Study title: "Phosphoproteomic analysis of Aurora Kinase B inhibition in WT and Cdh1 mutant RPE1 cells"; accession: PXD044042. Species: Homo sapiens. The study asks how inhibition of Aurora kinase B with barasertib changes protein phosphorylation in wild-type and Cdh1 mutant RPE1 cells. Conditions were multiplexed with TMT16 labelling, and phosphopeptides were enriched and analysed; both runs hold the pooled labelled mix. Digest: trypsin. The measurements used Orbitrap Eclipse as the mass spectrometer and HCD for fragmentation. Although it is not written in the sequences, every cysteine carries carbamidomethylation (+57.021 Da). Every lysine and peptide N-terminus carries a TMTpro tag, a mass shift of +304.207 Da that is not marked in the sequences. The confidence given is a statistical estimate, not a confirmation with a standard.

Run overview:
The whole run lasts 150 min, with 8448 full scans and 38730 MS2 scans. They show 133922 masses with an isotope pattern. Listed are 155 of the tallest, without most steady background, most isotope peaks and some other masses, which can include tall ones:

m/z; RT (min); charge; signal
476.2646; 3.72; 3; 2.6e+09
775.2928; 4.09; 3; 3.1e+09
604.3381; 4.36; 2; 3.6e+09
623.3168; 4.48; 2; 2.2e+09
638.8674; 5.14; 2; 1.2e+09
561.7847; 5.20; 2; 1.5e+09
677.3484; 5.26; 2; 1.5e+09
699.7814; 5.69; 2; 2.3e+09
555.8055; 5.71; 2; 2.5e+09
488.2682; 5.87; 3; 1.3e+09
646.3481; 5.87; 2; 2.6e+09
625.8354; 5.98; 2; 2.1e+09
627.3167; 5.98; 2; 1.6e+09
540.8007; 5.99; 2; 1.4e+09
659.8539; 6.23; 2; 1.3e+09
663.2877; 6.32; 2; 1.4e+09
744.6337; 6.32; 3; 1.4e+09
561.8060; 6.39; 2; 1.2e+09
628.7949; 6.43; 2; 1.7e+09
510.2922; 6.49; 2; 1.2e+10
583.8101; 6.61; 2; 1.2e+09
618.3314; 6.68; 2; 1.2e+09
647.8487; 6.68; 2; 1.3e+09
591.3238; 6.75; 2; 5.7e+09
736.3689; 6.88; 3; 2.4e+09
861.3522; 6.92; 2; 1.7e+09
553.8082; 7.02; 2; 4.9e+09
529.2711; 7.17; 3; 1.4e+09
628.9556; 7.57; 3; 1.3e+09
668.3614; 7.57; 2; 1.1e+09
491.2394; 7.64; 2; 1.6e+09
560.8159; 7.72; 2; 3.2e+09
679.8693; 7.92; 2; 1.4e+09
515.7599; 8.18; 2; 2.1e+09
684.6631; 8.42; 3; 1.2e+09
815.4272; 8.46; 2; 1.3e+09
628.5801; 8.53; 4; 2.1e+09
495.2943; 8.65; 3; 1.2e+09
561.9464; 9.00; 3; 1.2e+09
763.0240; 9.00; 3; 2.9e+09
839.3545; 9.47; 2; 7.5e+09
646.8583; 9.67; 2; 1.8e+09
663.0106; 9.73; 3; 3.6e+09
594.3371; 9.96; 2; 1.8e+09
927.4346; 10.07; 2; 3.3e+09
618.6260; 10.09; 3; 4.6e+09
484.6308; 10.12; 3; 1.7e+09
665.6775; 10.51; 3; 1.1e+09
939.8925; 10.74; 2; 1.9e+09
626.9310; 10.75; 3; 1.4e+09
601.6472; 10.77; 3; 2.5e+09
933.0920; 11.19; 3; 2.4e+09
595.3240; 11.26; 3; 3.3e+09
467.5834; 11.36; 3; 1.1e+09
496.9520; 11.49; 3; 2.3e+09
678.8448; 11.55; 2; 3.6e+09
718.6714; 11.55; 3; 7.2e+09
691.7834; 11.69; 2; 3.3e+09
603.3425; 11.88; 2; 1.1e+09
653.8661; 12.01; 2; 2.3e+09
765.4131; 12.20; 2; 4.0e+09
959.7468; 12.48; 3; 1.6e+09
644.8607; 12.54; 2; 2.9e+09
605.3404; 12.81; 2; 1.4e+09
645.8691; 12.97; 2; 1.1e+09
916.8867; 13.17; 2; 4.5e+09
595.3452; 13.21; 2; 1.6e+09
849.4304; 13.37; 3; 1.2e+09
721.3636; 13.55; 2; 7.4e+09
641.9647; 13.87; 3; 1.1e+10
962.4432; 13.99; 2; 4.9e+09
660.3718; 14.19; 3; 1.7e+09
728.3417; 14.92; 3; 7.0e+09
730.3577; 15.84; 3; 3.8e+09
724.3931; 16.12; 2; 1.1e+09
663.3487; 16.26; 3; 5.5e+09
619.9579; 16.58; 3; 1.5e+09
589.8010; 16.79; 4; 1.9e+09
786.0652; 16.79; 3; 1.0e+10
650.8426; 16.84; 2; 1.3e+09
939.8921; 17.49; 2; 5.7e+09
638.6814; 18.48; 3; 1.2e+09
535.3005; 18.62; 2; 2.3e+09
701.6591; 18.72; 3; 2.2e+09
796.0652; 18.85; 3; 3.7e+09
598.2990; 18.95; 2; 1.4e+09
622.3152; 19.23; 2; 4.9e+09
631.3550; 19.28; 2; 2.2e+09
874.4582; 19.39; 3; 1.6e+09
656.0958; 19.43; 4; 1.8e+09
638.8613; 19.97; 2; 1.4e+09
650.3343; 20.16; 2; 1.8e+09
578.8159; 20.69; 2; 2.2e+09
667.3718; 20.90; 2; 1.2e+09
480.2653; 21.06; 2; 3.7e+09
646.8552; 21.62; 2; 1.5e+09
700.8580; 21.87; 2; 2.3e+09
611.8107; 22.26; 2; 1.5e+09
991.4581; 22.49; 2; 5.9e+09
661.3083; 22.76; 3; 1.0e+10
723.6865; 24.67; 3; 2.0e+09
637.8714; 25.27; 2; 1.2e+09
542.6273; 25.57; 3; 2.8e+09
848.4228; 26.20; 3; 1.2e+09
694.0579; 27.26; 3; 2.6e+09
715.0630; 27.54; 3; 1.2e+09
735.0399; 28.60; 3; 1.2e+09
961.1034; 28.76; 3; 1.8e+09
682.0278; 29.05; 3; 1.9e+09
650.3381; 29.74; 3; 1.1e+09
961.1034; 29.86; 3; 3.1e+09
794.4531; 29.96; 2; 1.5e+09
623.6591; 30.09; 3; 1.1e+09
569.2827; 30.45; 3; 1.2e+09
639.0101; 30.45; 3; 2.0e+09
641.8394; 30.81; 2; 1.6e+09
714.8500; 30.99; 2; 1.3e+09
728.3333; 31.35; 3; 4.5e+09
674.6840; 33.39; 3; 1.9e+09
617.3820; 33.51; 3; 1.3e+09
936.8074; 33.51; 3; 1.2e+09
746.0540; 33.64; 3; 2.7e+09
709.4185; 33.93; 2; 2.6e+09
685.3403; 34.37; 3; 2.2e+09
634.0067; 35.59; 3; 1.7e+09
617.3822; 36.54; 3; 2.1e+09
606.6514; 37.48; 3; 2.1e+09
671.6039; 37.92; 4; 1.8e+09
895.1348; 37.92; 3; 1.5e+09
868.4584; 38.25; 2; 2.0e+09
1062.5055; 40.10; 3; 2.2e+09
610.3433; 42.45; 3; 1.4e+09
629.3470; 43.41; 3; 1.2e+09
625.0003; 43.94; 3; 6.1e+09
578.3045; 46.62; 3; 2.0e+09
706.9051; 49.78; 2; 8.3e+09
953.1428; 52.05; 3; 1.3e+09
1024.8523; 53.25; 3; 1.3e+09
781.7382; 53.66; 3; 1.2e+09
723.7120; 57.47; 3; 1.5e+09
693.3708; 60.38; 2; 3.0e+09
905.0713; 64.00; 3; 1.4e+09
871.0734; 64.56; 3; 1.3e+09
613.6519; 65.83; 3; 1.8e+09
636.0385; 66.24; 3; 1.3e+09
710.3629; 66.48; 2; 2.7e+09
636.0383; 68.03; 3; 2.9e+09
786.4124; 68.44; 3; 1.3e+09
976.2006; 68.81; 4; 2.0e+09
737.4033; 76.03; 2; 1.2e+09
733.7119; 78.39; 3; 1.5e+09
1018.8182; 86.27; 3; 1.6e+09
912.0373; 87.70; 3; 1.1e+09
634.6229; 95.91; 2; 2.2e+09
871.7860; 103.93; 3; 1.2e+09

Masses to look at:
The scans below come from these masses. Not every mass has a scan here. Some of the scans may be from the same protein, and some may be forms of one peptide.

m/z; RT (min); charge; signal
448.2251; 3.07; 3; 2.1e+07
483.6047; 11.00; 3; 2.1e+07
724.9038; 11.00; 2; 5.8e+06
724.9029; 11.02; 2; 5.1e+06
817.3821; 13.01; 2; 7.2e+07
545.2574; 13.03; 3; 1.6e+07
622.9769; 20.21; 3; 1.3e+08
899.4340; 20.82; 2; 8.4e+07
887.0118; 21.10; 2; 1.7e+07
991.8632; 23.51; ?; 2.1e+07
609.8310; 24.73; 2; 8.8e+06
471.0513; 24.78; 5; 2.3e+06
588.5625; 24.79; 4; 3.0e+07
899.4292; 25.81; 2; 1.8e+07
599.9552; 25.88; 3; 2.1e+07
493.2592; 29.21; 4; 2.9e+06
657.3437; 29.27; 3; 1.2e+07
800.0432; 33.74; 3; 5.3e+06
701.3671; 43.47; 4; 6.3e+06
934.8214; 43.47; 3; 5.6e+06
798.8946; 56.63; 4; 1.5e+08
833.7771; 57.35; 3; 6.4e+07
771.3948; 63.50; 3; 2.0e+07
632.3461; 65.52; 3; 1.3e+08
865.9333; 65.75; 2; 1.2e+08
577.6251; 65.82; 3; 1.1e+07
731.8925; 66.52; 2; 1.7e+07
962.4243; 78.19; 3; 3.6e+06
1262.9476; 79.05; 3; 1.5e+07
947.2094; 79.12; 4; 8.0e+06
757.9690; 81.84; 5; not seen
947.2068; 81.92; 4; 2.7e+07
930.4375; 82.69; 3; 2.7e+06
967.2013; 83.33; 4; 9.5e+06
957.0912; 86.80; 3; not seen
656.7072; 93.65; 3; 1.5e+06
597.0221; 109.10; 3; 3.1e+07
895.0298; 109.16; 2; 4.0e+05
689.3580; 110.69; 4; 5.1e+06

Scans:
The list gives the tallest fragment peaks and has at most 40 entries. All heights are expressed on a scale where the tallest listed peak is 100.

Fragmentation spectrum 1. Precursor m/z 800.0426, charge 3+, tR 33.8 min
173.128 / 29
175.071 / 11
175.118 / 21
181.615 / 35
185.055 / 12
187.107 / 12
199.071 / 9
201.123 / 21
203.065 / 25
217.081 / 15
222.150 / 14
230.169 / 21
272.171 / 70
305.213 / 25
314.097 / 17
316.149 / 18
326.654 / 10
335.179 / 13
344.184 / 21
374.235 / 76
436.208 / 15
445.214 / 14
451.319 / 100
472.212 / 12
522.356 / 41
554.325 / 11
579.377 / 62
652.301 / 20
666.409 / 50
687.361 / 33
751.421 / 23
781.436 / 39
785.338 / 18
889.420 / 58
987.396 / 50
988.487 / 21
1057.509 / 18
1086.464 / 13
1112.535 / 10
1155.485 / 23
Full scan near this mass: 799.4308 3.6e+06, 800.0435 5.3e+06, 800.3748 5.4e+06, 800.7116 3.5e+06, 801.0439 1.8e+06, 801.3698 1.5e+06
Peptide: S[Phospho]PTDSDVSLDSEDSGAK
Confidence: confident, 99%
Close rivals: nothing close
Assignments: 451.319: y1; 579.377: y3; 889.420: b6-H3PO4; 666.409: y4; 987.396: b6; 522.356: y2; 781.436: y5; 687.361: b4-H3PO4; 173.128: internal-SL-CO; 203.065: internal-DS; 305.213: whole tag; 1155.485: b8-H2O; 988.487: b7-H3PO4; 201.123: internal-SL; 652.301: b3-H2O; 785.338: b4; 316.149: internal-SLD; 217.081: internal-TD; 1086.464: b7; 185.055: internal-DS-H2O; 187.107: internal-VS; 472.212: b1; 175.071: internal-DS-CO; 1112.535: y8; 199.071: internal-TD-H2O

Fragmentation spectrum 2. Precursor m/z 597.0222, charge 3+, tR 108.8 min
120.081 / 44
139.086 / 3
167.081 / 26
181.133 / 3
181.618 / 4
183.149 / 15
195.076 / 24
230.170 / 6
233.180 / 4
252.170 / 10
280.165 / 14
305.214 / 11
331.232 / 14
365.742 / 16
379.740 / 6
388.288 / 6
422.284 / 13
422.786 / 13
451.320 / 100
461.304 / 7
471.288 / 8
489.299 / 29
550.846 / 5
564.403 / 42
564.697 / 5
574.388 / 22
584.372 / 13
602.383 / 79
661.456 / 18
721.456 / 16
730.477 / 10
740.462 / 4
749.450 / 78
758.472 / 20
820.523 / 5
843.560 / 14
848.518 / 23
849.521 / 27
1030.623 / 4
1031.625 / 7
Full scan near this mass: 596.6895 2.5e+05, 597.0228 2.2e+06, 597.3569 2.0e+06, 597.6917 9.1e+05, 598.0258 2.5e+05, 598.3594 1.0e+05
Peptide: PSLFVLS[Phospho]PIK
Confidence: confident, 99%
Close rivals: nothing close
Assignments: 451.320: y1; 602.383: b3; 749.450: b4; 120.081: imm F; 564.403: y2; 489.299: b2; 848.518: b5; 574.388: a3; 661.456: y3; 721.456: a4; 365.742: y4-H3PO4²⁺; 843.560: y5-H3PO4; 331.232: y3²⁺; 422.786: y5-H3PO4²⁺ M+1; 422.284: y5-H3PO4²⁺; 584.372: b3-H2O; 305.214: whole tag; 730.477: y4-H3PO4; 471.288: b2-H2O; 461.304: a2; 820.523: a5; 1030.623: b7-H3PO4

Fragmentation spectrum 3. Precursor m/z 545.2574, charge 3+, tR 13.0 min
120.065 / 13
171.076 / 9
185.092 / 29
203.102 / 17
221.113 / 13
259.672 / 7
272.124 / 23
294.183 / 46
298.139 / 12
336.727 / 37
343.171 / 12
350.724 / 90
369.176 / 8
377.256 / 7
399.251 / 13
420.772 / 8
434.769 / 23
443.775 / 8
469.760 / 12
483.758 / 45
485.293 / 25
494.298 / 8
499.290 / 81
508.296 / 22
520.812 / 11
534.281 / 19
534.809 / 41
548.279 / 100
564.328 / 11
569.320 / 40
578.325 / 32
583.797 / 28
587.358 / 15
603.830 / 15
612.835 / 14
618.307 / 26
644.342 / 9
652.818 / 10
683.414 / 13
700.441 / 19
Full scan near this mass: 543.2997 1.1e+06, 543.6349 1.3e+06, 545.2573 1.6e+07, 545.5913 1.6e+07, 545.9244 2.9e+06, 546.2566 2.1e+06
Peptide: RGS[Phospho]LPAEASCTT
Confidence: confident, 99%
Close rivals: nothing close
Assignments: 548.279: b7²⁺; 350.724: b4-H3PO4²⁺; 499.290: b7-H3PO4²⁺; 294.183: b3-H3PO4²⁺; 483.758: b6²⁺; 534.809: b8-H3PO4²⁺; 578.325: b9-H3PO4²⁺; 583.797: b8²⁺; 618.307: b9-H2O²⁺; 272.124: internal-AEA; 434.769: b6-H3PO4²⁺; 700.441: b4-H3PO4; 203.102: y2-H2O; 587.358: b3-H3PO4; 399.251: b5-H3PO4²⁺; 221.113: y2; 120.065: y1; 298.139: internal-PAE; 343.171: b3²⁺; 369.176: internal-PAEA; 259.672: b2²⁺

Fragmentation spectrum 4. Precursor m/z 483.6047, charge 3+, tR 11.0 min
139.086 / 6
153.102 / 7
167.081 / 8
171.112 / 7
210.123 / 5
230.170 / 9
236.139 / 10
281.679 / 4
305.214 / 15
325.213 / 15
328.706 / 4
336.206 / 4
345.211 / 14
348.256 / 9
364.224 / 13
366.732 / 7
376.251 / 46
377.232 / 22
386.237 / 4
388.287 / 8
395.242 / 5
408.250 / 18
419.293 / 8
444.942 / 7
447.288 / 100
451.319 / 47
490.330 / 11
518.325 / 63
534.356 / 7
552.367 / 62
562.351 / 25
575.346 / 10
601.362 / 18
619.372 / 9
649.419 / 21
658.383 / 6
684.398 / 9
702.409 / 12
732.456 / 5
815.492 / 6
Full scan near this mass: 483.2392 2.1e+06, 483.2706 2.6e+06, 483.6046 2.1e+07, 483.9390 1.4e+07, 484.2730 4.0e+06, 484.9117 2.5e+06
Peptide: AAATT[Phospho]PTK
Confidence: confident, 99%
Close rivals: nothing close
Assignments: 447.288: b2; 518.325: b3; 552.367: y2; 451.319: y1; 376.251: b1; 649.419: y3; 601.362: b4-H2O; 305.214: whole tag; 325.213: y3²⁺; 702.409: b5-H3PO4; 490.330: a3; 348.256: a1; 619.372: b4; 419.293: a2; 534.356: y2-H2O; 366.732: y4-H3PO4²⁺; 732.456: y4-H3PO4

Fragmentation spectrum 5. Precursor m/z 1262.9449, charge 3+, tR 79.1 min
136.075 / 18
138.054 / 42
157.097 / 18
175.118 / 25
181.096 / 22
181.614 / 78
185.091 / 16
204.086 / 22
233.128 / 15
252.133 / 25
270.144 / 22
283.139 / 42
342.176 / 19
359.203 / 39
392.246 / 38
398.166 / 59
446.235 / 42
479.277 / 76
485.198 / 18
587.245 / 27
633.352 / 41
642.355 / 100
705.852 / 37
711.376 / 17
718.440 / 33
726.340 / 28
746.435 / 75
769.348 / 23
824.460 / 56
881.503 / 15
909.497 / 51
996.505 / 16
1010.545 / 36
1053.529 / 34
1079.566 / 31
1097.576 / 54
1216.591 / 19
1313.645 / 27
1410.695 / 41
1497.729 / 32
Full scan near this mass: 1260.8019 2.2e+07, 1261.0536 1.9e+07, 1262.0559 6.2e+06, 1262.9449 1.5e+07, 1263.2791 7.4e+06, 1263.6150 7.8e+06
Peptide: SSPGLYTSPGQDSLQPTAVSPPYGGDIS[Phospho]PVSPSR with an M+1 precursor
Confidence: confident, 99%
Close rivals: nothing close
Assignments: 642.355: y6; 479.277: b2; 746.435: b5; 398.166: internal-PGQD; 824.460: y8-H3PO4; 1097.576: b8; 909.497: b6; 446.235: y4; 283.139: internal-PGQ; 633.352: b4; 1410.695: y14-H3PO4; 359.203: y3; 392.246: b1; 705.852: y14-H3PO4²⁺; 1010.545: b7; 1053.529: y11-H3PO4; 718.440: a5; 1497.729: y15-H3PO4; 1079.566: b8-H2O; 587.245: internal-PPYGGD; 1313.645: y13-H3PO4; 175.118: y1; 252.133: internal-PTA-H2O; 270.144: internal-PTA; 1216.591: y12-H3PO4; 342.176: y3-NH3; 157.097: internal-SP-CO; 136.075: imm Y; 485.198: internal-PGQDS; 711.376: y7-H3PO4; 185.091: internal-SP; 996.505: y10-H3PO4; 881.503: a6

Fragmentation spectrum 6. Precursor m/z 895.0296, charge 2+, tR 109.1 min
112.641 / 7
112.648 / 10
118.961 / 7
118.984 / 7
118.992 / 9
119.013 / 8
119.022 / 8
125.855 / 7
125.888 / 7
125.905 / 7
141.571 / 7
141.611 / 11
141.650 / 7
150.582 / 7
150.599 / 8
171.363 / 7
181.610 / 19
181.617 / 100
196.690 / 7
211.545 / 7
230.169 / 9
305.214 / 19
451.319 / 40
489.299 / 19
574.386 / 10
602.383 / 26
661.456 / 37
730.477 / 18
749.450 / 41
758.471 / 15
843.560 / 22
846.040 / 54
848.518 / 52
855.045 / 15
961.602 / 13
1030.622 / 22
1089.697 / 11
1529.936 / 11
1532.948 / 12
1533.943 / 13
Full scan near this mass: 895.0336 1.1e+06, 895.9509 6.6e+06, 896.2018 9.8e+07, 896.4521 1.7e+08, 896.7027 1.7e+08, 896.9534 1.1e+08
Same neutral mass as scan 2, at another charge and at about the same time. Shared peaks include scan 2's b2, b3, b4, b5, y1 and y3.
Peptide: PSLFVLS[Phospho]PIK
Confidence: confident, 99%
Close rivals: nothing close
Assignments: 846.040: p-H3PO4²⁺; 848.518: b5; 749.450: b4; 451.319: y1; 661.456: y3; 602.383: b3; 1030.622: b7-H3PO4; 843.560: y5-H3PO4; 305.214: whole tag; 489.299: b2; 730.477: y4-H3PO4; 961.602: b6; 1089.697: y7-H3PO4; 574.386: a3

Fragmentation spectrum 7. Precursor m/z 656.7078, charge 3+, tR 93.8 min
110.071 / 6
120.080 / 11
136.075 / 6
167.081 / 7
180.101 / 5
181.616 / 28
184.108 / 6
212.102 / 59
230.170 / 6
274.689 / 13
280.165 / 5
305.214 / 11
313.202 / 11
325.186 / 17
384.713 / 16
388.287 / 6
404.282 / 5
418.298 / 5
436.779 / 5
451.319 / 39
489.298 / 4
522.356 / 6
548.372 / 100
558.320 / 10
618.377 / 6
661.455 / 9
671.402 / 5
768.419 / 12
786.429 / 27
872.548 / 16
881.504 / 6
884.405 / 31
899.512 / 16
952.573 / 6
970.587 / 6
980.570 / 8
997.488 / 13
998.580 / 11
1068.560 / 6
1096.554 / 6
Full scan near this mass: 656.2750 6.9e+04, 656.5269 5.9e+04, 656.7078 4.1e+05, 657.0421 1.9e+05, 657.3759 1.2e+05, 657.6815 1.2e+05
Peptide: PSS[Phospho]LDLVPNLPK
Confidence: probable, 95%
Close rivals: nothing close
Assignments: 548.372: y2; 212.102: internal-PN; 451.319: y1; 884.405: b5; 786.429: b5-H3PO4; 325.186: internal-PNL; 899.512: b6-H3PO4; 872.548: y5; 274.689: y2²⁺; 997.488: b6; 305.214: whole tag; 998.580: b7-H3PO4; 558.320: b3-H3PO4; 661.455: y3; 184.108: internal-PN-CO; 1068.560: a7; 1096.554: b7; 436.779: y5²⁺; 671.402: b4-H3PO4; 489.298: b2

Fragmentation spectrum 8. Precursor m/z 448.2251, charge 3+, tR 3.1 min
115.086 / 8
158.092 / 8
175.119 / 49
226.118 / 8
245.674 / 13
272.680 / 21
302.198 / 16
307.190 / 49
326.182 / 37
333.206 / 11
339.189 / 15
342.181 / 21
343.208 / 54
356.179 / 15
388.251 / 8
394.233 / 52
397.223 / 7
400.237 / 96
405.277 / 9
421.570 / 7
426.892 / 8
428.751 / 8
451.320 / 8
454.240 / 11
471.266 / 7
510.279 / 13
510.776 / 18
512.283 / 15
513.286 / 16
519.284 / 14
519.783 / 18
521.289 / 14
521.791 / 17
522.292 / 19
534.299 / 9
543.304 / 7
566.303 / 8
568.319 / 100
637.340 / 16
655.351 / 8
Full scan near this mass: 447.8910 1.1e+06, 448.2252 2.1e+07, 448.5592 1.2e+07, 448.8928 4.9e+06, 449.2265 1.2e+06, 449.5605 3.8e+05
Peptide: M[Oxidation]RS[Phospho]PQPAR
Confidence: confident, 99%
Close rivals: nothing close
Assignments: 568.319: y5; 343.208: y3; 175.119: y1; 326.182: y3-NH3; 637.340: y6-H3PO4; 339.189: b3-H3PO4²⁺; 454.240: y4-NH3; 426.892: p-CH4SO³⁺; 158.092: y1-NH3; 471.266: y4; 397.223: y7-H3PO4²⁺

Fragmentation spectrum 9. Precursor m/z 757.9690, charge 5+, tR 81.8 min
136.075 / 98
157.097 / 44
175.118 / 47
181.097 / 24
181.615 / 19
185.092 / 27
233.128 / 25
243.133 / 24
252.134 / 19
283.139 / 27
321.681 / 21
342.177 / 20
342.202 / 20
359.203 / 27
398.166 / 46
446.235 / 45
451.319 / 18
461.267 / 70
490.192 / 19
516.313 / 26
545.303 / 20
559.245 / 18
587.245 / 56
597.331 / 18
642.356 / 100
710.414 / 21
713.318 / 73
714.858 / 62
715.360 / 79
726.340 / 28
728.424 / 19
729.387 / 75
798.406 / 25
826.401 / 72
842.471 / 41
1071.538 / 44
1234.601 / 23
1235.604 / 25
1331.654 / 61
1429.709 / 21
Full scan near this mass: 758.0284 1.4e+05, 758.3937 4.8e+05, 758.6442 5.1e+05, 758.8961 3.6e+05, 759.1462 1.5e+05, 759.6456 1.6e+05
Peptide: SS[Phospho]PGLYTSPGQDSLQPTAVSPPYGGDISPVSPSR
Confidence: likely, 75%
Close rivals: S[Phospho]SPGLYTSPGQDSLQPTAVSPPYGGDISPVSPSR (unlikely, 15%)
Positional isomers that this scan does not fully resolve.
Assignments under the best match: 642.356: y6; 136.075: imm Y; 715.360: y14²⁺ M+1; 729.387: y7; 713.318: b4; 826.401: b5; 461.267: b2-H3PO4; 714.858: y14²⁺; 1331.654: y13; 587.245: internal-PPYGGD; 175.118: y1; 398.166: internal-PGQD; 446.235: y4; 1071.538: y11; 157.097: internal-SP-CO; 842.471: y8; 283.139: internal-PGQ; 359.203: y3; 185.092: internal-SP; 1235.604: y12 M+1; 798.406: a5; 1234.601: y12; 321.681: y6²⁺; 545.303: y5; 342.177: y3-NH3; 728.424: b5-H3PO4; 490.192: internal-PYGGD; 559.245: b2

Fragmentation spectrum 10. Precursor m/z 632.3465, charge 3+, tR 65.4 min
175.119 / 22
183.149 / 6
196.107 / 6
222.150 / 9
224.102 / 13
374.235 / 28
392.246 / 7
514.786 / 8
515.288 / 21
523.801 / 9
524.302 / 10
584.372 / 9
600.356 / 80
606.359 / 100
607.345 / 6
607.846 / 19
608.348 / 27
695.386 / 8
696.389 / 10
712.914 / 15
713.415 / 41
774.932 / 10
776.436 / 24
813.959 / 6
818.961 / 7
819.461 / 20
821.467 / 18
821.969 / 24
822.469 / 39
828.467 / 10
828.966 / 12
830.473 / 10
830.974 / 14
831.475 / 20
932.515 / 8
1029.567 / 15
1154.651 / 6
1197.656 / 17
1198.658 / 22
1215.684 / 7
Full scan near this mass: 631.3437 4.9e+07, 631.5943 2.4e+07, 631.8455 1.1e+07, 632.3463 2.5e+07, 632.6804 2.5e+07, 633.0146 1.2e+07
Peptide: S[Phospho]PLPAPPRPFLYR
Confidence: probable, 90%
Close rivals: nothing close
Assignments: 600.356: b9-H3PO4²⁺; 175.119: y1; 584.372: b3-H3PO4; 514.786: y8-NH3²⁺; 695.386: y5; 607.345: y10²⁺

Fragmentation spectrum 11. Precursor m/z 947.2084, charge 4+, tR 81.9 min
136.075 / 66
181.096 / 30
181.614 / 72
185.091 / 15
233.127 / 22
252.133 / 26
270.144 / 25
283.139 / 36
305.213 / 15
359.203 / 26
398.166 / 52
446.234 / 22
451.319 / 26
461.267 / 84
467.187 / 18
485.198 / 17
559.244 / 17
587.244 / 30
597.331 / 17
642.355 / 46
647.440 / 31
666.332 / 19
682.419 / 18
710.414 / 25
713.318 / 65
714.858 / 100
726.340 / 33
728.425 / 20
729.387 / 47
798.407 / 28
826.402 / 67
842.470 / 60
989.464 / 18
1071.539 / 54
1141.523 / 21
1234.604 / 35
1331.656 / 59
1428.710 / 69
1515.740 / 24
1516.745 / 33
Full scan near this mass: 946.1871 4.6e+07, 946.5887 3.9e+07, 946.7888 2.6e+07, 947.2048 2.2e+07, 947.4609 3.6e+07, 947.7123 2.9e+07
Peptide: SS[Phospho]PGLYTSPGQDSLQPTAVSPPYGGDISPVSPSR
Confidence: likely, 70%
Close rivals: S[Phospho]SPGLYTSPGQDSLQPTAVSPPYGGDISPVSPSR (unlikely, 20%)
Positional isomers that this scan does not fully resolve.
Assignments under the best match: 714.858: y14²⁺; 461.267: b2-H3PO4; 1428.710: y14; 826.402: b5; 136.075: imm Y; 713.318: b4; 842.470: y8; 1331.656: y13; 1071.539: y11; 398.166: internal-PGQD; 729.387: y7; 642.355: y6; 283.139: internal-PGQ; 1234.604: y12; 1516.745: y15 M+1; 587.244: internal-PPYGGD; 798.407: a5; 252.133: internal-PTA-H2O; 359.203: y3; 270.144: internal-PTA; 1515.740: y15; 446.234: y4; 728.425: b5-H3PO4; 666.332: y13²⁺; 989.464: b6; 485.198: internal-PGQDS; 559.244: b2; 305.213: whole tag; 185.091: internal-SP

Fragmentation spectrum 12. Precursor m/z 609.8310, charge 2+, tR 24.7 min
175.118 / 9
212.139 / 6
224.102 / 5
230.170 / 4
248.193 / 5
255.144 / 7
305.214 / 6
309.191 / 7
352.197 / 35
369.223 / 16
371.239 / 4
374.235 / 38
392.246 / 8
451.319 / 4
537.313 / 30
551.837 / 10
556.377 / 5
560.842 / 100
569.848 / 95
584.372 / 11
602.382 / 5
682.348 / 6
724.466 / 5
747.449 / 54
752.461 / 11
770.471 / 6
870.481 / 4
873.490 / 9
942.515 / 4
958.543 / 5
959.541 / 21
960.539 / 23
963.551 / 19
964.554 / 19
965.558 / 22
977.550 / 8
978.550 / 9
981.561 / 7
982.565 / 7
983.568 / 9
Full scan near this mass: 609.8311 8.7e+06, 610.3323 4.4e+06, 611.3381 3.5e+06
Peptide: S[Phospho]PLPAPPR
Confidence: confident, 99%
Close rivals: nothing close
Assignments: 560.842: p-H3PO4²⁺; 747.449: y7; 352.197: y3-NH3; 537.313: y5; 369.223: y3; 752.461: b5-H3PO4; 584.372: b3-H3PO4; 175.118: y1; 255.144: y2-NH3; 682.348: b3; 305.214: whole tag

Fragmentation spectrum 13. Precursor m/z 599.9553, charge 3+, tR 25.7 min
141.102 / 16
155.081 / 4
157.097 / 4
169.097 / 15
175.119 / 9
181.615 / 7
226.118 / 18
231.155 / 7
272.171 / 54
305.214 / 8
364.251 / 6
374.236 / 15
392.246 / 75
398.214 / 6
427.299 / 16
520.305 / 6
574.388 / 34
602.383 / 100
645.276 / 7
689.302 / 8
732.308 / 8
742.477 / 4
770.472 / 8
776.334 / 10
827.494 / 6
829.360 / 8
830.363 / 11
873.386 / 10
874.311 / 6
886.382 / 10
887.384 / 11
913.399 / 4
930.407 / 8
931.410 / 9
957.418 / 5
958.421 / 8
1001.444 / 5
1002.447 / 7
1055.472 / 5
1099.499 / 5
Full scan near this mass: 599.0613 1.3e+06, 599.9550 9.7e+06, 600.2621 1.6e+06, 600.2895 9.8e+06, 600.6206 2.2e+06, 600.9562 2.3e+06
Peptide: SPLPAGPSSCTS[Phospho]PR
Confidence: probable, 90%
Close rivals: SPLPAGPSSCT[Phospho]SPR (unlikely, 5%)
Positional isomers that this scan does not fully resolve.
Assignments under the best match: 602.383: b3; 392.246: b1; 272.171: y2; 574.388: a3; 226.118: internal-PAG; 141.102: internal-PA-CO; 169.097: internal-PA; 873.386: y8-H3PO4; 776.334: y7-H3PO4; 931.410: y9-H3PO4 M+1; 175.119: y1; 930.407: y9-H3PO4; 770.472: b5; 689.302: y6-H3PO4; 305.214: whole tag; 827.494: b6; 364.251: a1; 874.311: y7; 1001.444: y10-H3PO4; 155.081: internal-GP; 742.477: a5

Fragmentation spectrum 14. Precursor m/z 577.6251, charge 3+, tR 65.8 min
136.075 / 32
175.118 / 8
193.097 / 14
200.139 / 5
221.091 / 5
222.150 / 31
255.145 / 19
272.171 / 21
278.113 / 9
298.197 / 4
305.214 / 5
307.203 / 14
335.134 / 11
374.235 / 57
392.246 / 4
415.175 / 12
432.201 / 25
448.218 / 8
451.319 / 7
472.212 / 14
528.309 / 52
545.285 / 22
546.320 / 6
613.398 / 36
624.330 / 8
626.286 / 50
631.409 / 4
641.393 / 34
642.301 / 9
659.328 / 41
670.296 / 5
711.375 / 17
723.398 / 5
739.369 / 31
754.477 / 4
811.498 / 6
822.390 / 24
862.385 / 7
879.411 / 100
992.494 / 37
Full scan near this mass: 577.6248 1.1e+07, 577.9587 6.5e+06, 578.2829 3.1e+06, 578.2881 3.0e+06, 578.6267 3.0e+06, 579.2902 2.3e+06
Peptide: S[Phospho]PGILGYNICPR
Confidence: confident, 99%
Close rivals: nothing close
Assignments: 879.411: y7; 528.309: b3-H3PO4; 626.286: b3; 659.328: y5; 992.494: y8; 641.393: b4-H3PO4; 136.075: imm Y; 739.369: b4; 432.201: y3; 822.390: y6; 545.285: y4; 272.171: y2; 255.145: y2-NH3; 711.375: a4; 193.097: internal-GY-CO; 472.212: b1; 415.175: y3-NH3; 335.134: internal-GYN; 278.113: internal-YN; 642.301: y5-NH3; 448.218: internal-LGYN; 175.118: y1; 862.385: y7-NH3; 811.498: b6-H3PO4; 221.091: internal-GY; 305.214: whole tag; 754.477: b5-H3PO4

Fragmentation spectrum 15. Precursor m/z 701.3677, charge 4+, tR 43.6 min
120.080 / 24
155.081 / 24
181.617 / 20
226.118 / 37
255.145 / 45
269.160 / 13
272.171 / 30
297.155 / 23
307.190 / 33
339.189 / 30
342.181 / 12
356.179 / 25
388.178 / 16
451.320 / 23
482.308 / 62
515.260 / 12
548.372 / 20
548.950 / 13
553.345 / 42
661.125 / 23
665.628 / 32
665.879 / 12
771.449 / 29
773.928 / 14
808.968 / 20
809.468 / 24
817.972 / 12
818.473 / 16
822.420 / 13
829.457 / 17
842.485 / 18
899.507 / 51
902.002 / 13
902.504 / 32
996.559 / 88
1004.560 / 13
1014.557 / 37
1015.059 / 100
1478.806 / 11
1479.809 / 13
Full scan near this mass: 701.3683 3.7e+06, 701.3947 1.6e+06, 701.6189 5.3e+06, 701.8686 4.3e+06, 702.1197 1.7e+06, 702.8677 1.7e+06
Peptide: M[Oxidation]RS[Phospho]PQPARPGSAAVPGAAFAPIPR
Confidence: probable, 90%
Close rivals: nothing close
Assignments: 996.559: y10; 482.308: y4; 899.507: y9; 255.145: y2-NH3; 553.345: y5; 1014.557: y21²⁺; 226.118: internal-PQ; 272.171: y2; 339.189: b3-H3PO4²⁺; 771.449: y7; 155.081: internal-PG; 120.080: imm F; 297.155: internal-QPA; 842.485: y8; 388.178: b3²⁺; 1479.809: y16 M+1; 902.002: y19²⁺; 515.260: internal-PGAAFA; 1478.806: y16

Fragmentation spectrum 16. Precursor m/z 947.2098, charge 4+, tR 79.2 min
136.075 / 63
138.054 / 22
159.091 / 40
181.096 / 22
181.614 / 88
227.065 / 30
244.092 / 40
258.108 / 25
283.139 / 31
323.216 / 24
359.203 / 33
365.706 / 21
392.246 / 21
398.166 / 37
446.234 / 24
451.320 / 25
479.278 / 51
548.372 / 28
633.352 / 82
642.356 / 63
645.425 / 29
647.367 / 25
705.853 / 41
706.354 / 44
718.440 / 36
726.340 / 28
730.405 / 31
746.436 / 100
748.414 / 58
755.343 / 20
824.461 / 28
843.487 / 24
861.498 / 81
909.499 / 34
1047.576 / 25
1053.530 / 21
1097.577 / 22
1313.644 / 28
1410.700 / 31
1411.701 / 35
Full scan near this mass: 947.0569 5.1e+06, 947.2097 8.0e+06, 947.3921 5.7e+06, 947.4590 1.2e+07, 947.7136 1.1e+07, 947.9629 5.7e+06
Peptide: SSPGLYTSPGQDSLQPTAVSPPYGGDIS[Phospho]PVSPSR
Confidence: probable, 90%
Close rivals: nothing close
Assignments: 746.436: b5; 633.352: b4; 136.075: imm Y; 642.356: y6; 479.278: b2; 706.354: y14-H3PO4²⁺ M+1; 705.853: y14-H3PO4²⁺; 244.092: internal-QD; 398.166: internal-PGQD; 718.440: a5; 1411.701: y14-H3PO4 M+1; 909.499: b6; 359.203: y3; 1410.700: y14-H3PO4; 283.139: internal-PGQ; 1313.644: y13-H3PO4; 824.461: y8-H3PO4; 446.234: y4; 1097.577: b8; 1053.530: y11-H3PO4; 392.246: b1

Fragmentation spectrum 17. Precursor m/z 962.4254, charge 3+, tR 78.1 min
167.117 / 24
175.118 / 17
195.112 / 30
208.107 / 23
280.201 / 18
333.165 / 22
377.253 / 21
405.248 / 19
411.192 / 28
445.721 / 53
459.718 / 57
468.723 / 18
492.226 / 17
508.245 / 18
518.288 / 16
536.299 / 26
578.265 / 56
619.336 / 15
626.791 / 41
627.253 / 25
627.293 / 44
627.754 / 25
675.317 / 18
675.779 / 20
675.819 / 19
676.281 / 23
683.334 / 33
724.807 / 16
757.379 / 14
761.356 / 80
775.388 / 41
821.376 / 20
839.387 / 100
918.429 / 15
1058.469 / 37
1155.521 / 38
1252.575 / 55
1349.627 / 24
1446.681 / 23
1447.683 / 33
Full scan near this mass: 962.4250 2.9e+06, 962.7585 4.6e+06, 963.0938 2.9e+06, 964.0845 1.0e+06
Peptide: GSSM[Oxidation]S[Phospho]SPPPLPPPPPMS[Phospho]PSWSER
Confidence: likely, 75%
Close rivals: GSSM[Oxidation]SS[Phospho]PPPLPPPPPMS[Phospho]PSWSER (unlikely, 15%)
Positional isomers that this scan does not fully resolve.
Assignments under the best match: 839.387: b6-H3PO4; 761.356: y6; 578.265: y10-H3PO4²⁺; 1252.575: y11-H3PO4; 627.293: y11-H3PO4²⁺ M+1; 626.791: y11-H3PO4²⁺; 1155.521: y10-H3PO4; 1058.469: y9-H3PO4; 1447.683: y13-H3PO4 M+1; 683.334: b4; 195.112: internal-PP; 536.299: b3; 627.754: y10²⁺ M+1; 627.253: y10²⁺; 167.117: internal-PP-CO; 1349.627: y12-H3PO4; 1446.681: y13-H3PO4; 676.281: y11²⁺ M+1; 675.779: y11²⁺; 405.248: internal-PPPL; 675.819: y12-H3PO4²⁺ M+1; 675.317: y12-H3PO4²⁺; 175.118: y1; 518.288: b3-H2O; 619.336: b4-CH4SO

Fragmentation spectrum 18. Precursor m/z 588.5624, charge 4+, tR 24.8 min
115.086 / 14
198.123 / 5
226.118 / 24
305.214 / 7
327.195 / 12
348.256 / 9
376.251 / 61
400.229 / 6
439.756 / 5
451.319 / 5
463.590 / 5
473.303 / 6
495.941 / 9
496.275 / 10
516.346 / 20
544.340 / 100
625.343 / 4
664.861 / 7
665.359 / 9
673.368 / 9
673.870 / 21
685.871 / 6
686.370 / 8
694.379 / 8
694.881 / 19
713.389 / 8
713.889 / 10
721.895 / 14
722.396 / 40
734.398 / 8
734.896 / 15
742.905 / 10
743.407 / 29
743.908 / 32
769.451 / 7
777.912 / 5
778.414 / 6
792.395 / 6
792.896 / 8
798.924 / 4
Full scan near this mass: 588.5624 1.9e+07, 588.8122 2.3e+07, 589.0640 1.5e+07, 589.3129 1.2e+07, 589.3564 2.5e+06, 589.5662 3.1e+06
Peptide: APAPQPPSLPDRS[Phospho]PRPQR
Confidence: confident, 98%
Close rivals: nothing close
Assignments: 544.340: b3; 376.251: b1; 226.118: internal-PQ; 516.346: a3; 327.195: y5²⁺; 742.905: y13-H3PO4²⁺; 348.256: a1; 694.379: y12-H3PO4²⁺; 769.451: b5; 305.214: whole tag; 473.303: b2; 400.229: y3; 439.756: y7-H3PO4²⁺; 198.123: internal-PQ-CO

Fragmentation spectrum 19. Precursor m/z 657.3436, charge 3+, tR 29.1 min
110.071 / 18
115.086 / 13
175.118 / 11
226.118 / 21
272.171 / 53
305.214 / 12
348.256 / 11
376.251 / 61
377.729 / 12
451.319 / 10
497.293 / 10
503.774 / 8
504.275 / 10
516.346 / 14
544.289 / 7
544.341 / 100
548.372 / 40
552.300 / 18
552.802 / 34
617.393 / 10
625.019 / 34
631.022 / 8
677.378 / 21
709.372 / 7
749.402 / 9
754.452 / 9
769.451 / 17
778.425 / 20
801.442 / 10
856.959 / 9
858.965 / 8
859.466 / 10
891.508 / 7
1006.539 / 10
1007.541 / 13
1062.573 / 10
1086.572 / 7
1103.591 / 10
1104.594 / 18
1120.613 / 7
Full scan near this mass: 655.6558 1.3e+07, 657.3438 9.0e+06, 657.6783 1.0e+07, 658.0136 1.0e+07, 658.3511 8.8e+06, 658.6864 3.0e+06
Compared with scan 18, the neutral mass is about 381.21 Da lighter. The peaks in common include that scan's b1, b3 and b5.
Peptide: APAPQPPSLPDRS[Phospho]PR
Confidence: confident, 99%
Close rivals: nothing close
Assignments: 544.341: b3; 376.251: b1; 272.171: y2; 226.118: internal-PQ; 552.300: y10-H3PO4²⁺; 769.451: b5; 516.346: a3; 305.214: whole tag; 175.118: y1; 348.256: a1; 1103.591: y10-H3PO4; 497.293: y4-H3PO4; 1006.539: y9-H3PO4; 503.774: y9-H3PO4²⁺; 709.372: y6-H3PO4

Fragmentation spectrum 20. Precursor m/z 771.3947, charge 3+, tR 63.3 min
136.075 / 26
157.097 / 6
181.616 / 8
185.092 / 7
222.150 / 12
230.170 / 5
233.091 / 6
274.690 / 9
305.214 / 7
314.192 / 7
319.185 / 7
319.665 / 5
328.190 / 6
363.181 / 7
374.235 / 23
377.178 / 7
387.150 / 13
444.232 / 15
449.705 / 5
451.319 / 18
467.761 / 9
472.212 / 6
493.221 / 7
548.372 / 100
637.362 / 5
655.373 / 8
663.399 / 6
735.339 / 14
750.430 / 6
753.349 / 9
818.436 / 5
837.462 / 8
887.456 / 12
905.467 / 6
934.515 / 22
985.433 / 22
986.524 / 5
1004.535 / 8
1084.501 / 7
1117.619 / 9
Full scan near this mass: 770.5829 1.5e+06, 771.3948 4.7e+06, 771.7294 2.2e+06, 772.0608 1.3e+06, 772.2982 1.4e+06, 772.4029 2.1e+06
Peptide: S[Phospho]PPSYSVLYPSSDPK
Confidence: confident, 99%
Close rivals: nothing close
Assignments: 548.372: y2; 136.075: imm Y; 934.515: y6; 985.433: b6-H2O; 451.319: y1; 735.339: b4-H2O; 387.150: internal-PSSD; 1117.619: b8-H3PO4; 753.349: b4; 274.690: y2²⁺; 467.761: y6²⁺; 837.462: y5; 1004.535: b7-H3PO4; 655.373: y9²⁺; 1084.501: b7-H2O; 185.092: internal-PS; 305.214: whole tag; 905.467: b6-H3PO4; 157.097: internal-PS-CO; 663.399: y3; 750.430: y4; 472.212: b1; 818.436: b5-H3PO4

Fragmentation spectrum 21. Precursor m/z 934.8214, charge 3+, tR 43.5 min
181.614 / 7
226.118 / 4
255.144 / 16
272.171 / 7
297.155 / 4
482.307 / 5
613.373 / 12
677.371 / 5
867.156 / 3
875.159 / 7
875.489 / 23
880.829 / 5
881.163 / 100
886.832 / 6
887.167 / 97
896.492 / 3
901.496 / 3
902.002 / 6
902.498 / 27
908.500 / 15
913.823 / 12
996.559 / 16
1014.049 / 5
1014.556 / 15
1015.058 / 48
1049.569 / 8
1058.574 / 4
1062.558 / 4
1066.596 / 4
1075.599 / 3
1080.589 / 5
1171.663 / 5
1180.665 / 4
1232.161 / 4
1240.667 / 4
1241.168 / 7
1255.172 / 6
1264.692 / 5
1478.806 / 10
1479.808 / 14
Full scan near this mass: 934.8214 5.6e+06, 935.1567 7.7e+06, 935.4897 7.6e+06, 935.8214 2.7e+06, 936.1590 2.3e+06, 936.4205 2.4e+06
Same neutral mass as scan 15, at another charge and at about the same time. Shared peaks include scan 15's y2, y4, y10, y16, y19²⁺ and y21²⁺.
Peptide: M[Oxidation]RS[Phospho]PQPARPGSAAVPGAAFAPIPR
Confidence: probable, 90%
Close rivals: nothing close
Assignments: 996.559: y10; 255.144: y2-NH3; 1014.556: y21²⁺; 1479.808: y16 M+1; 1478.806: y16; 272.171: y2; 902.002: y19²⁺; 482.307: y4; 677.371: b3-H3PO4

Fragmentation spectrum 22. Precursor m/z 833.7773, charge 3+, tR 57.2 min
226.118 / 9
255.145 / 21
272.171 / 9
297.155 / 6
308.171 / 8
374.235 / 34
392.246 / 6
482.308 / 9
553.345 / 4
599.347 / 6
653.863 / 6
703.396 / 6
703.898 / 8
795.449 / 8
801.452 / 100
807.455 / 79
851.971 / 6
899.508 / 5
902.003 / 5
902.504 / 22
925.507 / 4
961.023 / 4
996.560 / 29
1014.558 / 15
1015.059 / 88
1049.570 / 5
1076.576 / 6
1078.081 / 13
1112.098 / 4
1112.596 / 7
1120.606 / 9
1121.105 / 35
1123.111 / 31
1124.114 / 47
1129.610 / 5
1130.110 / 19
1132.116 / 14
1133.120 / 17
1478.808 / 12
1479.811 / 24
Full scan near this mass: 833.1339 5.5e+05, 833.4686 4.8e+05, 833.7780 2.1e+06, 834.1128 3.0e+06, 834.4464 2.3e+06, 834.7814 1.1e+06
Relative to scan 15, the neutral mass is about 303.13 Da lighter. Recurring here: that scan's y2, y4, y5, y9, y10, y16, y19²⁺ and y21²⁺.
Peptide: S[Phospho]PQPARPGSAAVPGAAFAPIPR
Confidence: probable, 90%
Close rivals: nothing close
Assignments: 996.560: y10; 255.145: y2-NH3; 1014.558: y21²⁺; 1478.808: y16; 482.308: y4; 272.171: y2; 703.898: b12-H3PO4²⁺ M+1; 653.863: b11-H3PO4²⁺; 599.347: b3-H3PO4; 703.396: b12-H3PO4²⁺; 902.003: y19²⁺; 899.508: y9; 553.345: y5

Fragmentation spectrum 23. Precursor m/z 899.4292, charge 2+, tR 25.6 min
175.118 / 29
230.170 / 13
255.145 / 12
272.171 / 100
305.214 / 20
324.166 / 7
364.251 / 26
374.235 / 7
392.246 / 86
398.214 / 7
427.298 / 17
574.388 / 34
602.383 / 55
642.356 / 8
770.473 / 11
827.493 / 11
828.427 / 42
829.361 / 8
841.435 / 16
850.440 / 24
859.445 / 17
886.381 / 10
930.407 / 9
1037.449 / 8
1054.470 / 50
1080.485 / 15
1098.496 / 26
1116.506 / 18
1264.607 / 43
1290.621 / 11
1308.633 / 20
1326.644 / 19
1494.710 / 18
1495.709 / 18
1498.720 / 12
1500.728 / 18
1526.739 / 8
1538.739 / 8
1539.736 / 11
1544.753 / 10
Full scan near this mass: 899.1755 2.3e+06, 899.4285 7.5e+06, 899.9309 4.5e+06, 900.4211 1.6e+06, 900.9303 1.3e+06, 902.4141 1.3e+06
Same neutral mass as scan 13, at another charge and at about the same time. Recurring here: scan 13's b1, b3, b5, b6, y1 and y2.
Peptide: SPLPAGPSSCTS[Phospho]PR
Confidence: likely, 70%
Close rivals: SPLPAGPS[Phospho]SCTSPR (unlikely, 10%); SPLPAGPSS[Phospho]CTSPR (unlikely, 5%); anything else (unlikely, 15%)
Positional isomers that this scan does not fully resolve.
Assignments under the best match: 272.171: y2; 392.246: b1; 602.383: b3; 574.388: a3; 175.118: y1; 364.251: a1; 1098.496: y11-H3PO4; 850.440: p-H3PO4²⁺; 1308.633: y13-H3PO4; 305.214: whole tag; 255.145: y2-NH3; 827.493: b6; 770.473: b5; 930.407: y9-H3PO4

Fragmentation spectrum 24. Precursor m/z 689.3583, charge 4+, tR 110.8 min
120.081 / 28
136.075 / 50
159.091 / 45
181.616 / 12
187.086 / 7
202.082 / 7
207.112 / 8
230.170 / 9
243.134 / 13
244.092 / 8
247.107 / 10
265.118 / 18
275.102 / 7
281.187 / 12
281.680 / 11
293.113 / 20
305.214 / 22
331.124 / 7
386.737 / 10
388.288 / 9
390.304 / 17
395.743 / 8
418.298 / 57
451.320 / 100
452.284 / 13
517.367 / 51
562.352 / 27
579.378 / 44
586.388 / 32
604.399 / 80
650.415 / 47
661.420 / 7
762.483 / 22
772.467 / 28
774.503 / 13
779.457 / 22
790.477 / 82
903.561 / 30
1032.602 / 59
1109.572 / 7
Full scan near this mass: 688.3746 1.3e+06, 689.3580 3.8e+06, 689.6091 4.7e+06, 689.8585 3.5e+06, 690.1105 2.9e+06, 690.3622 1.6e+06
Peptide: IVSWLEYESSFSNEEAQK
Confidence: confident, 99%
Close rivals: nothing close
Assignments: 451.320: y1; 790.477: b4; 604.399: b3; 1032.602: b6; 418.298: b1; 517.367: b2; 136.075: imm Y; 650.415: y3; 159.091: imm W; 579.378: y2; 586.388: b3-H2O; 903.561: b5; 772.467: b4-H2O; 120.081: imm F; 562.352: y2-NH3; 305.214: whole tag; 779.457: y4; 762.483: a4; 293.113: internal-EY; 265.118: internal-EY-CO; 390.304: a1; 243.134: internal-LE; 281.680: y2-NH3²⁺; 244.092: internal-NE; 331.124: internal-SNE; 275.102: internal-EY-H2O; 202.082: internal-SN; 1109.572: y7

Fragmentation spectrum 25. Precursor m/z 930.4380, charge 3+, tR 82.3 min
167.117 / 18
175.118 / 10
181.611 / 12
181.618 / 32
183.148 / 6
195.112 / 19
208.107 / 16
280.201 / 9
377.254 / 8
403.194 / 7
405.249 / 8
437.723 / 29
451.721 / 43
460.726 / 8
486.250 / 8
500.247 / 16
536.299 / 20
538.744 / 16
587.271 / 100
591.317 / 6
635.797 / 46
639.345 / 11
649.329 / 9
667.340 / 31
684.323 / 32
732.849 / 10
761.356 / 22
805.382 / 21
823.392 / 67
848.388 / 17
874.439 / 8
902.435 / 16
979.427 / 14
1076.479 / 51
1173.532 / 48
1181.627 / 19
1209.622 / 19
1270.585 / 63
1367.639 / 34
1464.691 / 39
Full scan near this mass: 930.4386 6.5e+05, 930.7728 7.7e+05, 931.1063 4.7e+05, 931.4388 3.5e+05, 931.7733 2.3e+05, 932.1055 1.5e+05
Peptide: GSSMSS[Phospho]PPPLPPPPPMSPSWSER
Confidence: possible, 50%
Close rivals: GSSMS[Phospho]SPPPLPPPPPMSPSWSER (possible, 45%)
Positional isomers that this scan does not fully resolve.
Assignments under the best match: 587.271: y10²⁺; 823.392: b6-H3PO4; 1270.585: y11; 1076.479: y9; 1173.532: y10; 635.797: y11²⁺; 1464.691: y13; 1367.639: y12; 684.323: y12²⁺; 667.340: b4; 761.356: y6; 536.299: b3; 195.112: internal-PP; 167.117: internal-PP-CO; 848.388: y7; 538.744: y9²⁺; 979.427: y8; 639.345: a4; 732.849: y13²⁺; 175.118: y1; 649.329: b4-H2O; 405.249: internal-PPPL

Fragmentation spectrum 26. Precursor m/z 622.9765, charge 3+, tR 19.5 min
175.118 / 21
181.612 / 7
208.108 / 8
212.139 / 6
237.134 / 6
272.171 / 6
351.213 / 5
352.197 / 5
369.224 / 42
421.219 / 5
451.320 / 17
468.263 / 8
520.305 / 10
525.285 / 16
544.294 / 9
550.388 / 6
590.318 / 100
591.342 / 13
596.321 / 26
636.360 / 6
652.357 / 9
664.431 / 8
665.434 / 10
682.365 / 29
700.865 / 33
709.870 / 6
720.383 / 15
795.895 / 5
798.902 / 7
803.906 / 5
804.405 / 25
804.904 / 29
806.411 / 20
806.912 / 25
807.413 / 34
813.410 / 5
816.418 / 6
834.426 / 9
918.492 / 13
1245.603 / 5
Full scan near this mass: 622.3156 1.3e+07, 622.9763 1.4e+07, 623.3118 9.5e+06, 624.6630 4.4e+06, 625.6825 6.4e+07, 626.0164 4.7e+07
Peptide: SAGAENPRPFS[Phospho]PPR
Confidence: confident, 99%
Close rivals: nothing close
Assignments: 590.318: p-H3PO4³⁺; 369.224: y3; 700.865: b11-H3PO4²⁺; 682.365: y6-H3PO4; 175.118: y1; 525.285: y9-H3PO4²⁺; 720.383: b5; 591.342: b4; 520.305: b3; 834.426: b6; 544.294: b8²⁺; 468.263: y8-H3PO4²⁺; 816.418: b6-H2O; 272.171: y2; 351.213: y3-H2O; 352.197: y3-NH3

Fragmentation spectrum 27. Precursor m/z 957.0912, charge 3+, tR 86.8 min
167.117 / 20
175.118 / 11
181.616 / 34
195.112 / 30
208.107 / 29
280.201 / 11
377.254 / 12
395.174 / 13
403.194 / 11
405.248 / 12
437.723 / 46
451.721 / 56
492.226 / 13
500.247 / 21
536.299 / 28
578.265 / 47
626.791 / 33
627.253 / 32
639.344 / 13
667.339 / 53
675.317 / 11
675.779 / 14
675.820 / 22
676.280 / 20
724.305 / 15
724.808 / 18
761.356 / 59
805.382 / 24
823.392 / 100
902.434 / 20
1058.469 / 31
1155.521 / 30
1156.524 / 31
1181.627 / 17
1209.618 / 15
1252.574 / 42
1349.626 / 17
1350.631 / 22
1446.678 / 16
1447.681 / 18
Peptide: GSSMS[Phospho]SPPPLPPPPPMS[Phospho]PSWSER
Confidence: likely, 75%
Close rivals: GSSMSS[Phospho]PPPLPPPPPMS[Phospho]PSWSER (unlikely, 15%)
Positional isomers that this scan does not fully resolve.
Assignments under the best match: 823.392: b6-H3PO4; 761.356: y6; 667.339: b4; 578.265: y10-H3PO4²⁺; 1252.574: y11-H3PO4; 626.791: y11-H3PO4²⁺; 627.253: y10²⁺; 1156.524: y10-H3PO4 M+1; 1058.469: y9-H3PO4; 195.112: internal-PP; 1155.521: y10-H3PO4; 536.299: b3; 1350.631: y12-H3PO4 M+1; 676.280: y11²⁺ M+1; 167.117: internal-PP-CO; 1447.681: y13-H3PO4 M+1; 724.808: y12²⁺ M+1; 1349.626: y12-H3PO4; 1446.678: y13-H3PO4; 724.305: y12²⁺; 675.779: y11²⁺; 639.344: a4; 405.248: internal-PPPL; 675.317: y12-H3PO4²⁺; 175.118: y1

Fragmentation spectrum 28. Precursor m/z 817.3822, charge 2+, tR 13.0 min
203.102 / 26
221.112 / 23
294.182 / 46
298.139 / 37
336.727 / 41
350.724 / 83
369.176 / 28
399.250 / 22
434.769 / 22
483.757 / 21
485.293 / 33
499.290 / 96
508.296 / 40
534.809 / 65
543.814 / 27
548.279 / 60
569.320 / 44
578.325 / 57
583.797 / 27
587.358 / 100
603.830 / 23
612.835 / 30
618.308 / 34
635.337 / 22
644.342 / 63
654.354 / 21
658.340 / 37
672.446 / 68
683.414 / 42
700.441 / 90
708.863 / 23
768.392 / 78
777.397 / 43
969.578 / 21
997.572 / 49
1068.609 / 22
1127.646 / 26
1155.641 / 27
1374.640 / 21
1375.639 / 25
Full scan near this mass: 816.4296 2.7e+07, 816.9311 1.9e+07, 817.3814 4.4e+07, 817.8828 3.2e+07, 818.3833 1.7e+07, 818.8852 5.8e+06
The same neutral mass as scan 3, at another charge and at about the same time. Recurring here: scan 3's b6²⁺, b7²⁺, b8²⁺ and y2.
Peptide: RGS[Phospho]LPAEASCTT
Confidence: confident, 99%
Close rivals: nothing close
Assignments: 587.358: b3-H3PO4; 499.290: b7-H3PO4²⁺; 700.441: b4-H3PO4; 768.392: p-H3PO4²⁺; 534.809: b8-H3PO4²⁺; 548.279: b7²⁺; 578.325: b9-H3PO4²⁺; 997.572: b7-H3PO4; 658.340: b10-H3PO4²⁺; 298.139: internal-PAE; 618.308: b9-H2O²⁺; 369.176: internal-PAEA; 583.797: b8²⁺; 1155.641: b9-H3PO4; 203.102: y2-H2O; 708.863: b11-H3PO4²⁺; 221.112: y2; 1068.609: b8-H3PO4; 434.769: b6-H3PO4²⁺; 483.757: b6²⁺

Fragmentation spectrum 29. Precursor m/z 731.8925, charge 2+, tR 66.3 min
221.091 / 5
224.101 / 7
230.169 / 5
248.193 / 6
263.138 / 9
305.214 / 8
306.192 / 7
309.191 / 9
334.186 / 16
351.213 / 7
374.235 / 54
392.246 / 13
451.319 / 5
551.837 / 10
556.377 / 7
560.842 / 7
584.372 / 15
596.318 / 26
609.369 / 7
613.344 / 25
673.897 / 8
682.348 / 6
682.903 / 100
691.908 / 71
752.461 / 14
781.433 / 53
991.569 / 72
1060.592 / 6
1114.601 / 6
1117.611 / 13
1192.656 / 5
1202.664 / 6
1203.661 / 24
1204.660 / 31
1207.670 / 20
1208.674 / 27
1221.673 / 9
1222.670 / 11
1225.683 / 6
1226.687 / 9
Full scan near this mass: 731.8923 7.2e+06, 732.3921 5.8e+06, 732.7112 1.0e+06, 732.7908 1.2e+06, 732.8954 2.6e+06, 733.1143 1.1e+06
Relative to scan 12, the neutral mass is about 244.12 Da heavier. Recurring here: scan 12's b3. Shifted by that mass: scan 12's y3 to 613.344 (y5 here), y5 to 781.433 (y7 here), y7 to 991.569 (y9 here).
Peptide: S[Phospho]PLPAPPRPF
Confidence: likely, 80%
Close rivals: anything else (unlikely, 20%)
Assignments: 682.903: p-H3PO4²⁺; 991.569: y9; 781.433: y7; 596.318: y5-NH3; 613.344: y5; 584.372: b3-H3PO4; 752.461: b5-H3PO4; 551.837: b8-H3PO4²⁺; 263.138: y2; 305.214: whole tag; 351.213: internal-PPR; 682.348: b3

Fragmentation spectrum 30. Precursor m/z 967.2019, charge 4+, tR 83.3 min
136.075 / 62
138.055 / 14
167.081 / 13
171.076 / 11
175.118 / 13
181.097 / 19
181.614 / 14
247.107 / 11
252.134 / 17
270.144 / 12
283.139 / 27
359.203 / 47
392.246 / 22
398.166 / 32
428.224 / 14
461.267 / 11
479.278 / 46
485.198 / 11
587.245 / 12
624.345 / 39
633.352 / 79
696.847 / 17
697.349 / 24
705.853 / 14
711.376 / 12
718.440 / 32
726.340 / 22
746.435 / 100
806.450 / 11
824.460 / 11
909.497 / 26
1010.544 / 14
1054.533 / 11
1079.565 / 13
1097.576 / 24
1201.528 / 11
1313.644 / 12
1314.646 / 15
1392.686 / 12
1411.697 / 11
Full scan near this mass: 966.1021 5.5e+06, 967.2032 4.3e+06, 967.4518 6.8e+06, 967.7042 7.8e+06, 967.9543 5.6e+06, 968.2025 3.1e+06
Compared with scan 16, this peptide measures about 79.97 Da heavier. The peaks in common include that scan's b1, b2, b4, b5, b6, b8 and y3.
Peptide: SSPGLYTSPGQDSLQPTAVS[Phospho]PPYGGDISPVS[Phospho]PSR
Confidence: possible, 60%
Close rivals: SSPGLYTSPGQDS[Phospho]LQPTAVSPPYGGDISPVS[Phospho]PSR (unlikely, 15%); SSPGLYTSPGQDSLQPT[Phospho]AVSPPYGGDISPVS[Phospho]PSR (unlikely, 5%); anything else (unlikely, 20%)
Positional isomers that this scan does not fully resolve.
Assignments under the best match: 746.435: b5; 633.352: b4; 136.075: imm Y; 359.203: y3; 479.278: b2; 624.345: y6-H3PO4; 398.166: internal-PGQD; 718.440: a5; 283.139: internal-PGQ; 909.497: b6; 1097.576: b8; 392.246: b1; 252.134: internal-PTA-H2O; 1314.646: y13-H3PO4 M+1; 428.224: y4-H3PO4; 1010.544: b7; 705.853: y14-H3PO4²⁺; 1079.565: b8-H2O; 175.118: y1; 711.376: y7-H3PO4; 270.144: internal-PTA; 1313.644: y13-H3PO4; 587.245: internal-PPYGGD; 461.267: b2-H2O; 824.460: y8-H3PO4; 485.198: internal-PGQDS

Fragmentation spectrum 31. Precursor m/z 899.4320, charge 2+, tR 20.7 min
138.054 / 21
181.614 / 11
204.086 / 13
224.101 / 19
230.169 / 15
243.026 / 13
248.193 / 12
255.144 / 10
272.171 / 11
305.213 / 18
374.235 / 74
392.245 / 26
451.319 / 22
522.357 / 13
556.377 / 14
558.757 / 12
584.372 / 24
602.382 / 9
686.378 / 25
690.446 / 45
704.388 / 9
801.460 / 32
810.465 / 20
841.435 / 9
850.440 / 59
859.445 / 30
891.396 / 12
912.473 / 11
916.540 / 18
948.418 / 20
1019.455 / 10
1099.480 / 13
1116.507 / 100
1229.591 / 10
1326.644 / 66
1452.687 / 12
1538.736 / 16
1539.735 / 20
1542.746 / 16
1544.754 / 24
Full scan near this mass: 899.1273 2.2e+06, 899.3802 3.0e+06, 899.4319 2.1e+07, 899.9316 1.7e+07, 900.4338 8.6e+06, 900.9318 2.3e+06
Peptide: S[Phospho]PLPAGPSSCTSPR
Confidence: confident, 99%
Close rivals: nothing close
Assignments: 1116.507: y11; 1326.644: y13; 850.440: b5; 584.372: b3-H3PO4; 948.418: y9; 305.213: whole tag; 1099.480: y11-NH3; 558.757: y11²⁺; 891.396: y8; 272.171: y2; 255.144: y2-NH3; 1019.455: y10; 1229.591: y12

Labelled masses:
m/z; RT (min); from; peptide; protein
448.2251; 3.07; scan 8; M[Oxidation]RS[Phospho]PQPAR; SYNPO
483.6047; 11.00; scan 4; AAATT[Phospho]PTK; SYNPO (or a close relative)
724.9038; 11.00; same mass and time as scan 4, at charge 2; AAATT[Phospho]PTK; SYNPO (or a close relative)
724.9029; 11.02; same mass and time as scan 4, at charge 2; AAATT[Phospho]PTK; SYNPO (or a close relative)
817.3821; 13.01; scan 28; RGS[Phospho]LPAEASCTT; SYNPO
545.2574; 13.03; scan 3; RGS[Phospho]LPAEASCTT; SYNPO
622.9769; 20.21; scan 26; SAGAENPRPFS[Phospho]PPR; SYNPO
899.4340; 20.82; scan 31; S[Phospho]PLPAGPSSCTSPR; SYNPO
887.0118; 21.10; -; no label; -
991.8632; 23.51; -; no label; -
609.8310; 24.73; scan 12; S[Phospho]PLPAPPR; SYNPO (or a close relative)
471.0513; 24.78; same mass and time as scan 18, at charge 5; APAPQPPSLPDRS[Phospho]PRPQR; SYNPO (or a close relative)
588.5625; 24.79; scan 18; APAPQPPSLPDRS[Phospho]PRPQR; SYNPO (or a close relative)
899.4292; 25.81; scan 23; SPLPAGPSSCTS[Phospho]PR (site uncertain); SYNPO
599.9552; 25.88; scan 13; SPLPAGPSSCTS[Phospho]PR (site uncertain); SYNPO
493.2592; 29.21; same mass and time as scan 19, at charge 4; APAPQPPSLPDRS[Phospho]PR; SYNPO (or a close relative)
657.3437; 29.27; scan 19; APAPQPPSLPDRS[Phospho]PR; SYNPO (or a close relative)
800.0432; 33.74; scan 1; S[Phospho]PTDSDVSLDSEDSGAK; SYNPO
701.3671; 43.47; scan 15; M[Oxidation]RS[Phospho]PQPARPGSAAVPGAAFAPIPR; SYNPO
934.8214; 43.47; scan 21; M[Oxidation]RS[Phospho]PQPARPGSAAVPGAAFAPIPR; SYNPO
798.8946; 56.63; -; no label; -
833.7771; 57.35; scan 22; S[Phospho]PQPARPGSAAVPGAAFAPIPR; SYNPO
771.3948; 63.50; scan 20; S[Phospho]PPSYSVLYPSSDPK; SYNPO (or a close relative)
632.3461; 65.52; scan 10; S[Phospho]PLPAPPRPFLYR; SYNPO
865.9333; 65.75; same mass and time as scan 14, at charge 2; S[Phospho]PGILGYNICPR; SYNPO
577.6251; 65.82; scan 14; S[Phospho]PGILGYNICPR; SYNPO
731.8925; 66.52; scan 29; S[Phospho]PLPAPPRPF (uncertain); SYNPO, if the peptide is right
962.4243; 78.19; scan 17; GSSM[Oxidation]S[Phospho]SPPPLPPPPPMS[Phospho]PSWSER (site uncertain); SYNPO
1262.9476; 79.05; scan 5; SSPGLYTSPGQDSLQPTAVSPPYGGDIS[Phospho]PVSPSR with an M+1 precursor; SYNPO (or a close relative)
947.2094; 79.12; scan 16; SSPGLYTSPGQDSLQPTAVSPPYGGDIS[Phospho]PVSPSR; SYNPO (or a close relative)
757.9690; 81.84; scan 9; SS[Phospho]PGLYTSPGQDSLQPTAVSPPYGGDISPVSPSR (site uncertain); SYNPO (or a close relative)
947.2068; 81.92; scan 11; SS[Phospho]PGLYTSPGQDSLQPTAVSPPYGGDISPVSPSR (site uncertain); SYNPO (or a close relative)
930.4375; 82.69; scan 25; GSSMSS[Phospho]PPPLPPPPPMSPSWSER (site uncertain); SYNPO
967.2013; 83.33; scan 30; SSPGLYTSPGQDSLQPTAVS[Phospho]PPYGGDISPVS[Phospho]PSR (site uncertain); SYNPO (or a close relative)
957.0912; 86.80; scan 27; GSSMS[Phospho]SPPPLPPPPPMS[Phospho]PSWSER (site uncertain); SYNPO
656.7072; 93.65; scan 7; PSS[Phospho]LDLVPNLPK; SYNPO (or a close relative)
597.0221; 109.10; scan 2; PSLFVLS[Phospho]PIK; SYNPO (or a close relative)
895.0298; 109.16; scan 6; PSLFVLS[Phospho]PIK; SYNPO (or a close relative)
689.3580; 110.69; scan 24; IVSWLEYESSFSNEEAQK; FKBP4

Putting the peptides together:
- Scans 1, 2, 3, 4, 5, 6, 7, 8, 9, 10, 11, 12, 13, 14, 15, 16, 17, 18, 19, 20, 21, 22, 23, 25, 26, 27, 28, 30 and 31: 18 peptides of Isoform 2 of Synaptopodin (SYNPO, Q8N3V7-2). These scans cover residues 213-220, 269-286, 336-350, 569-578, 593-604, 619-652, 713-735, 774-787, 802-852, 854-882 and 892-903 of its 903 residues. 8 of the peptides could also come from a close relative. Scan 29 may belong here too.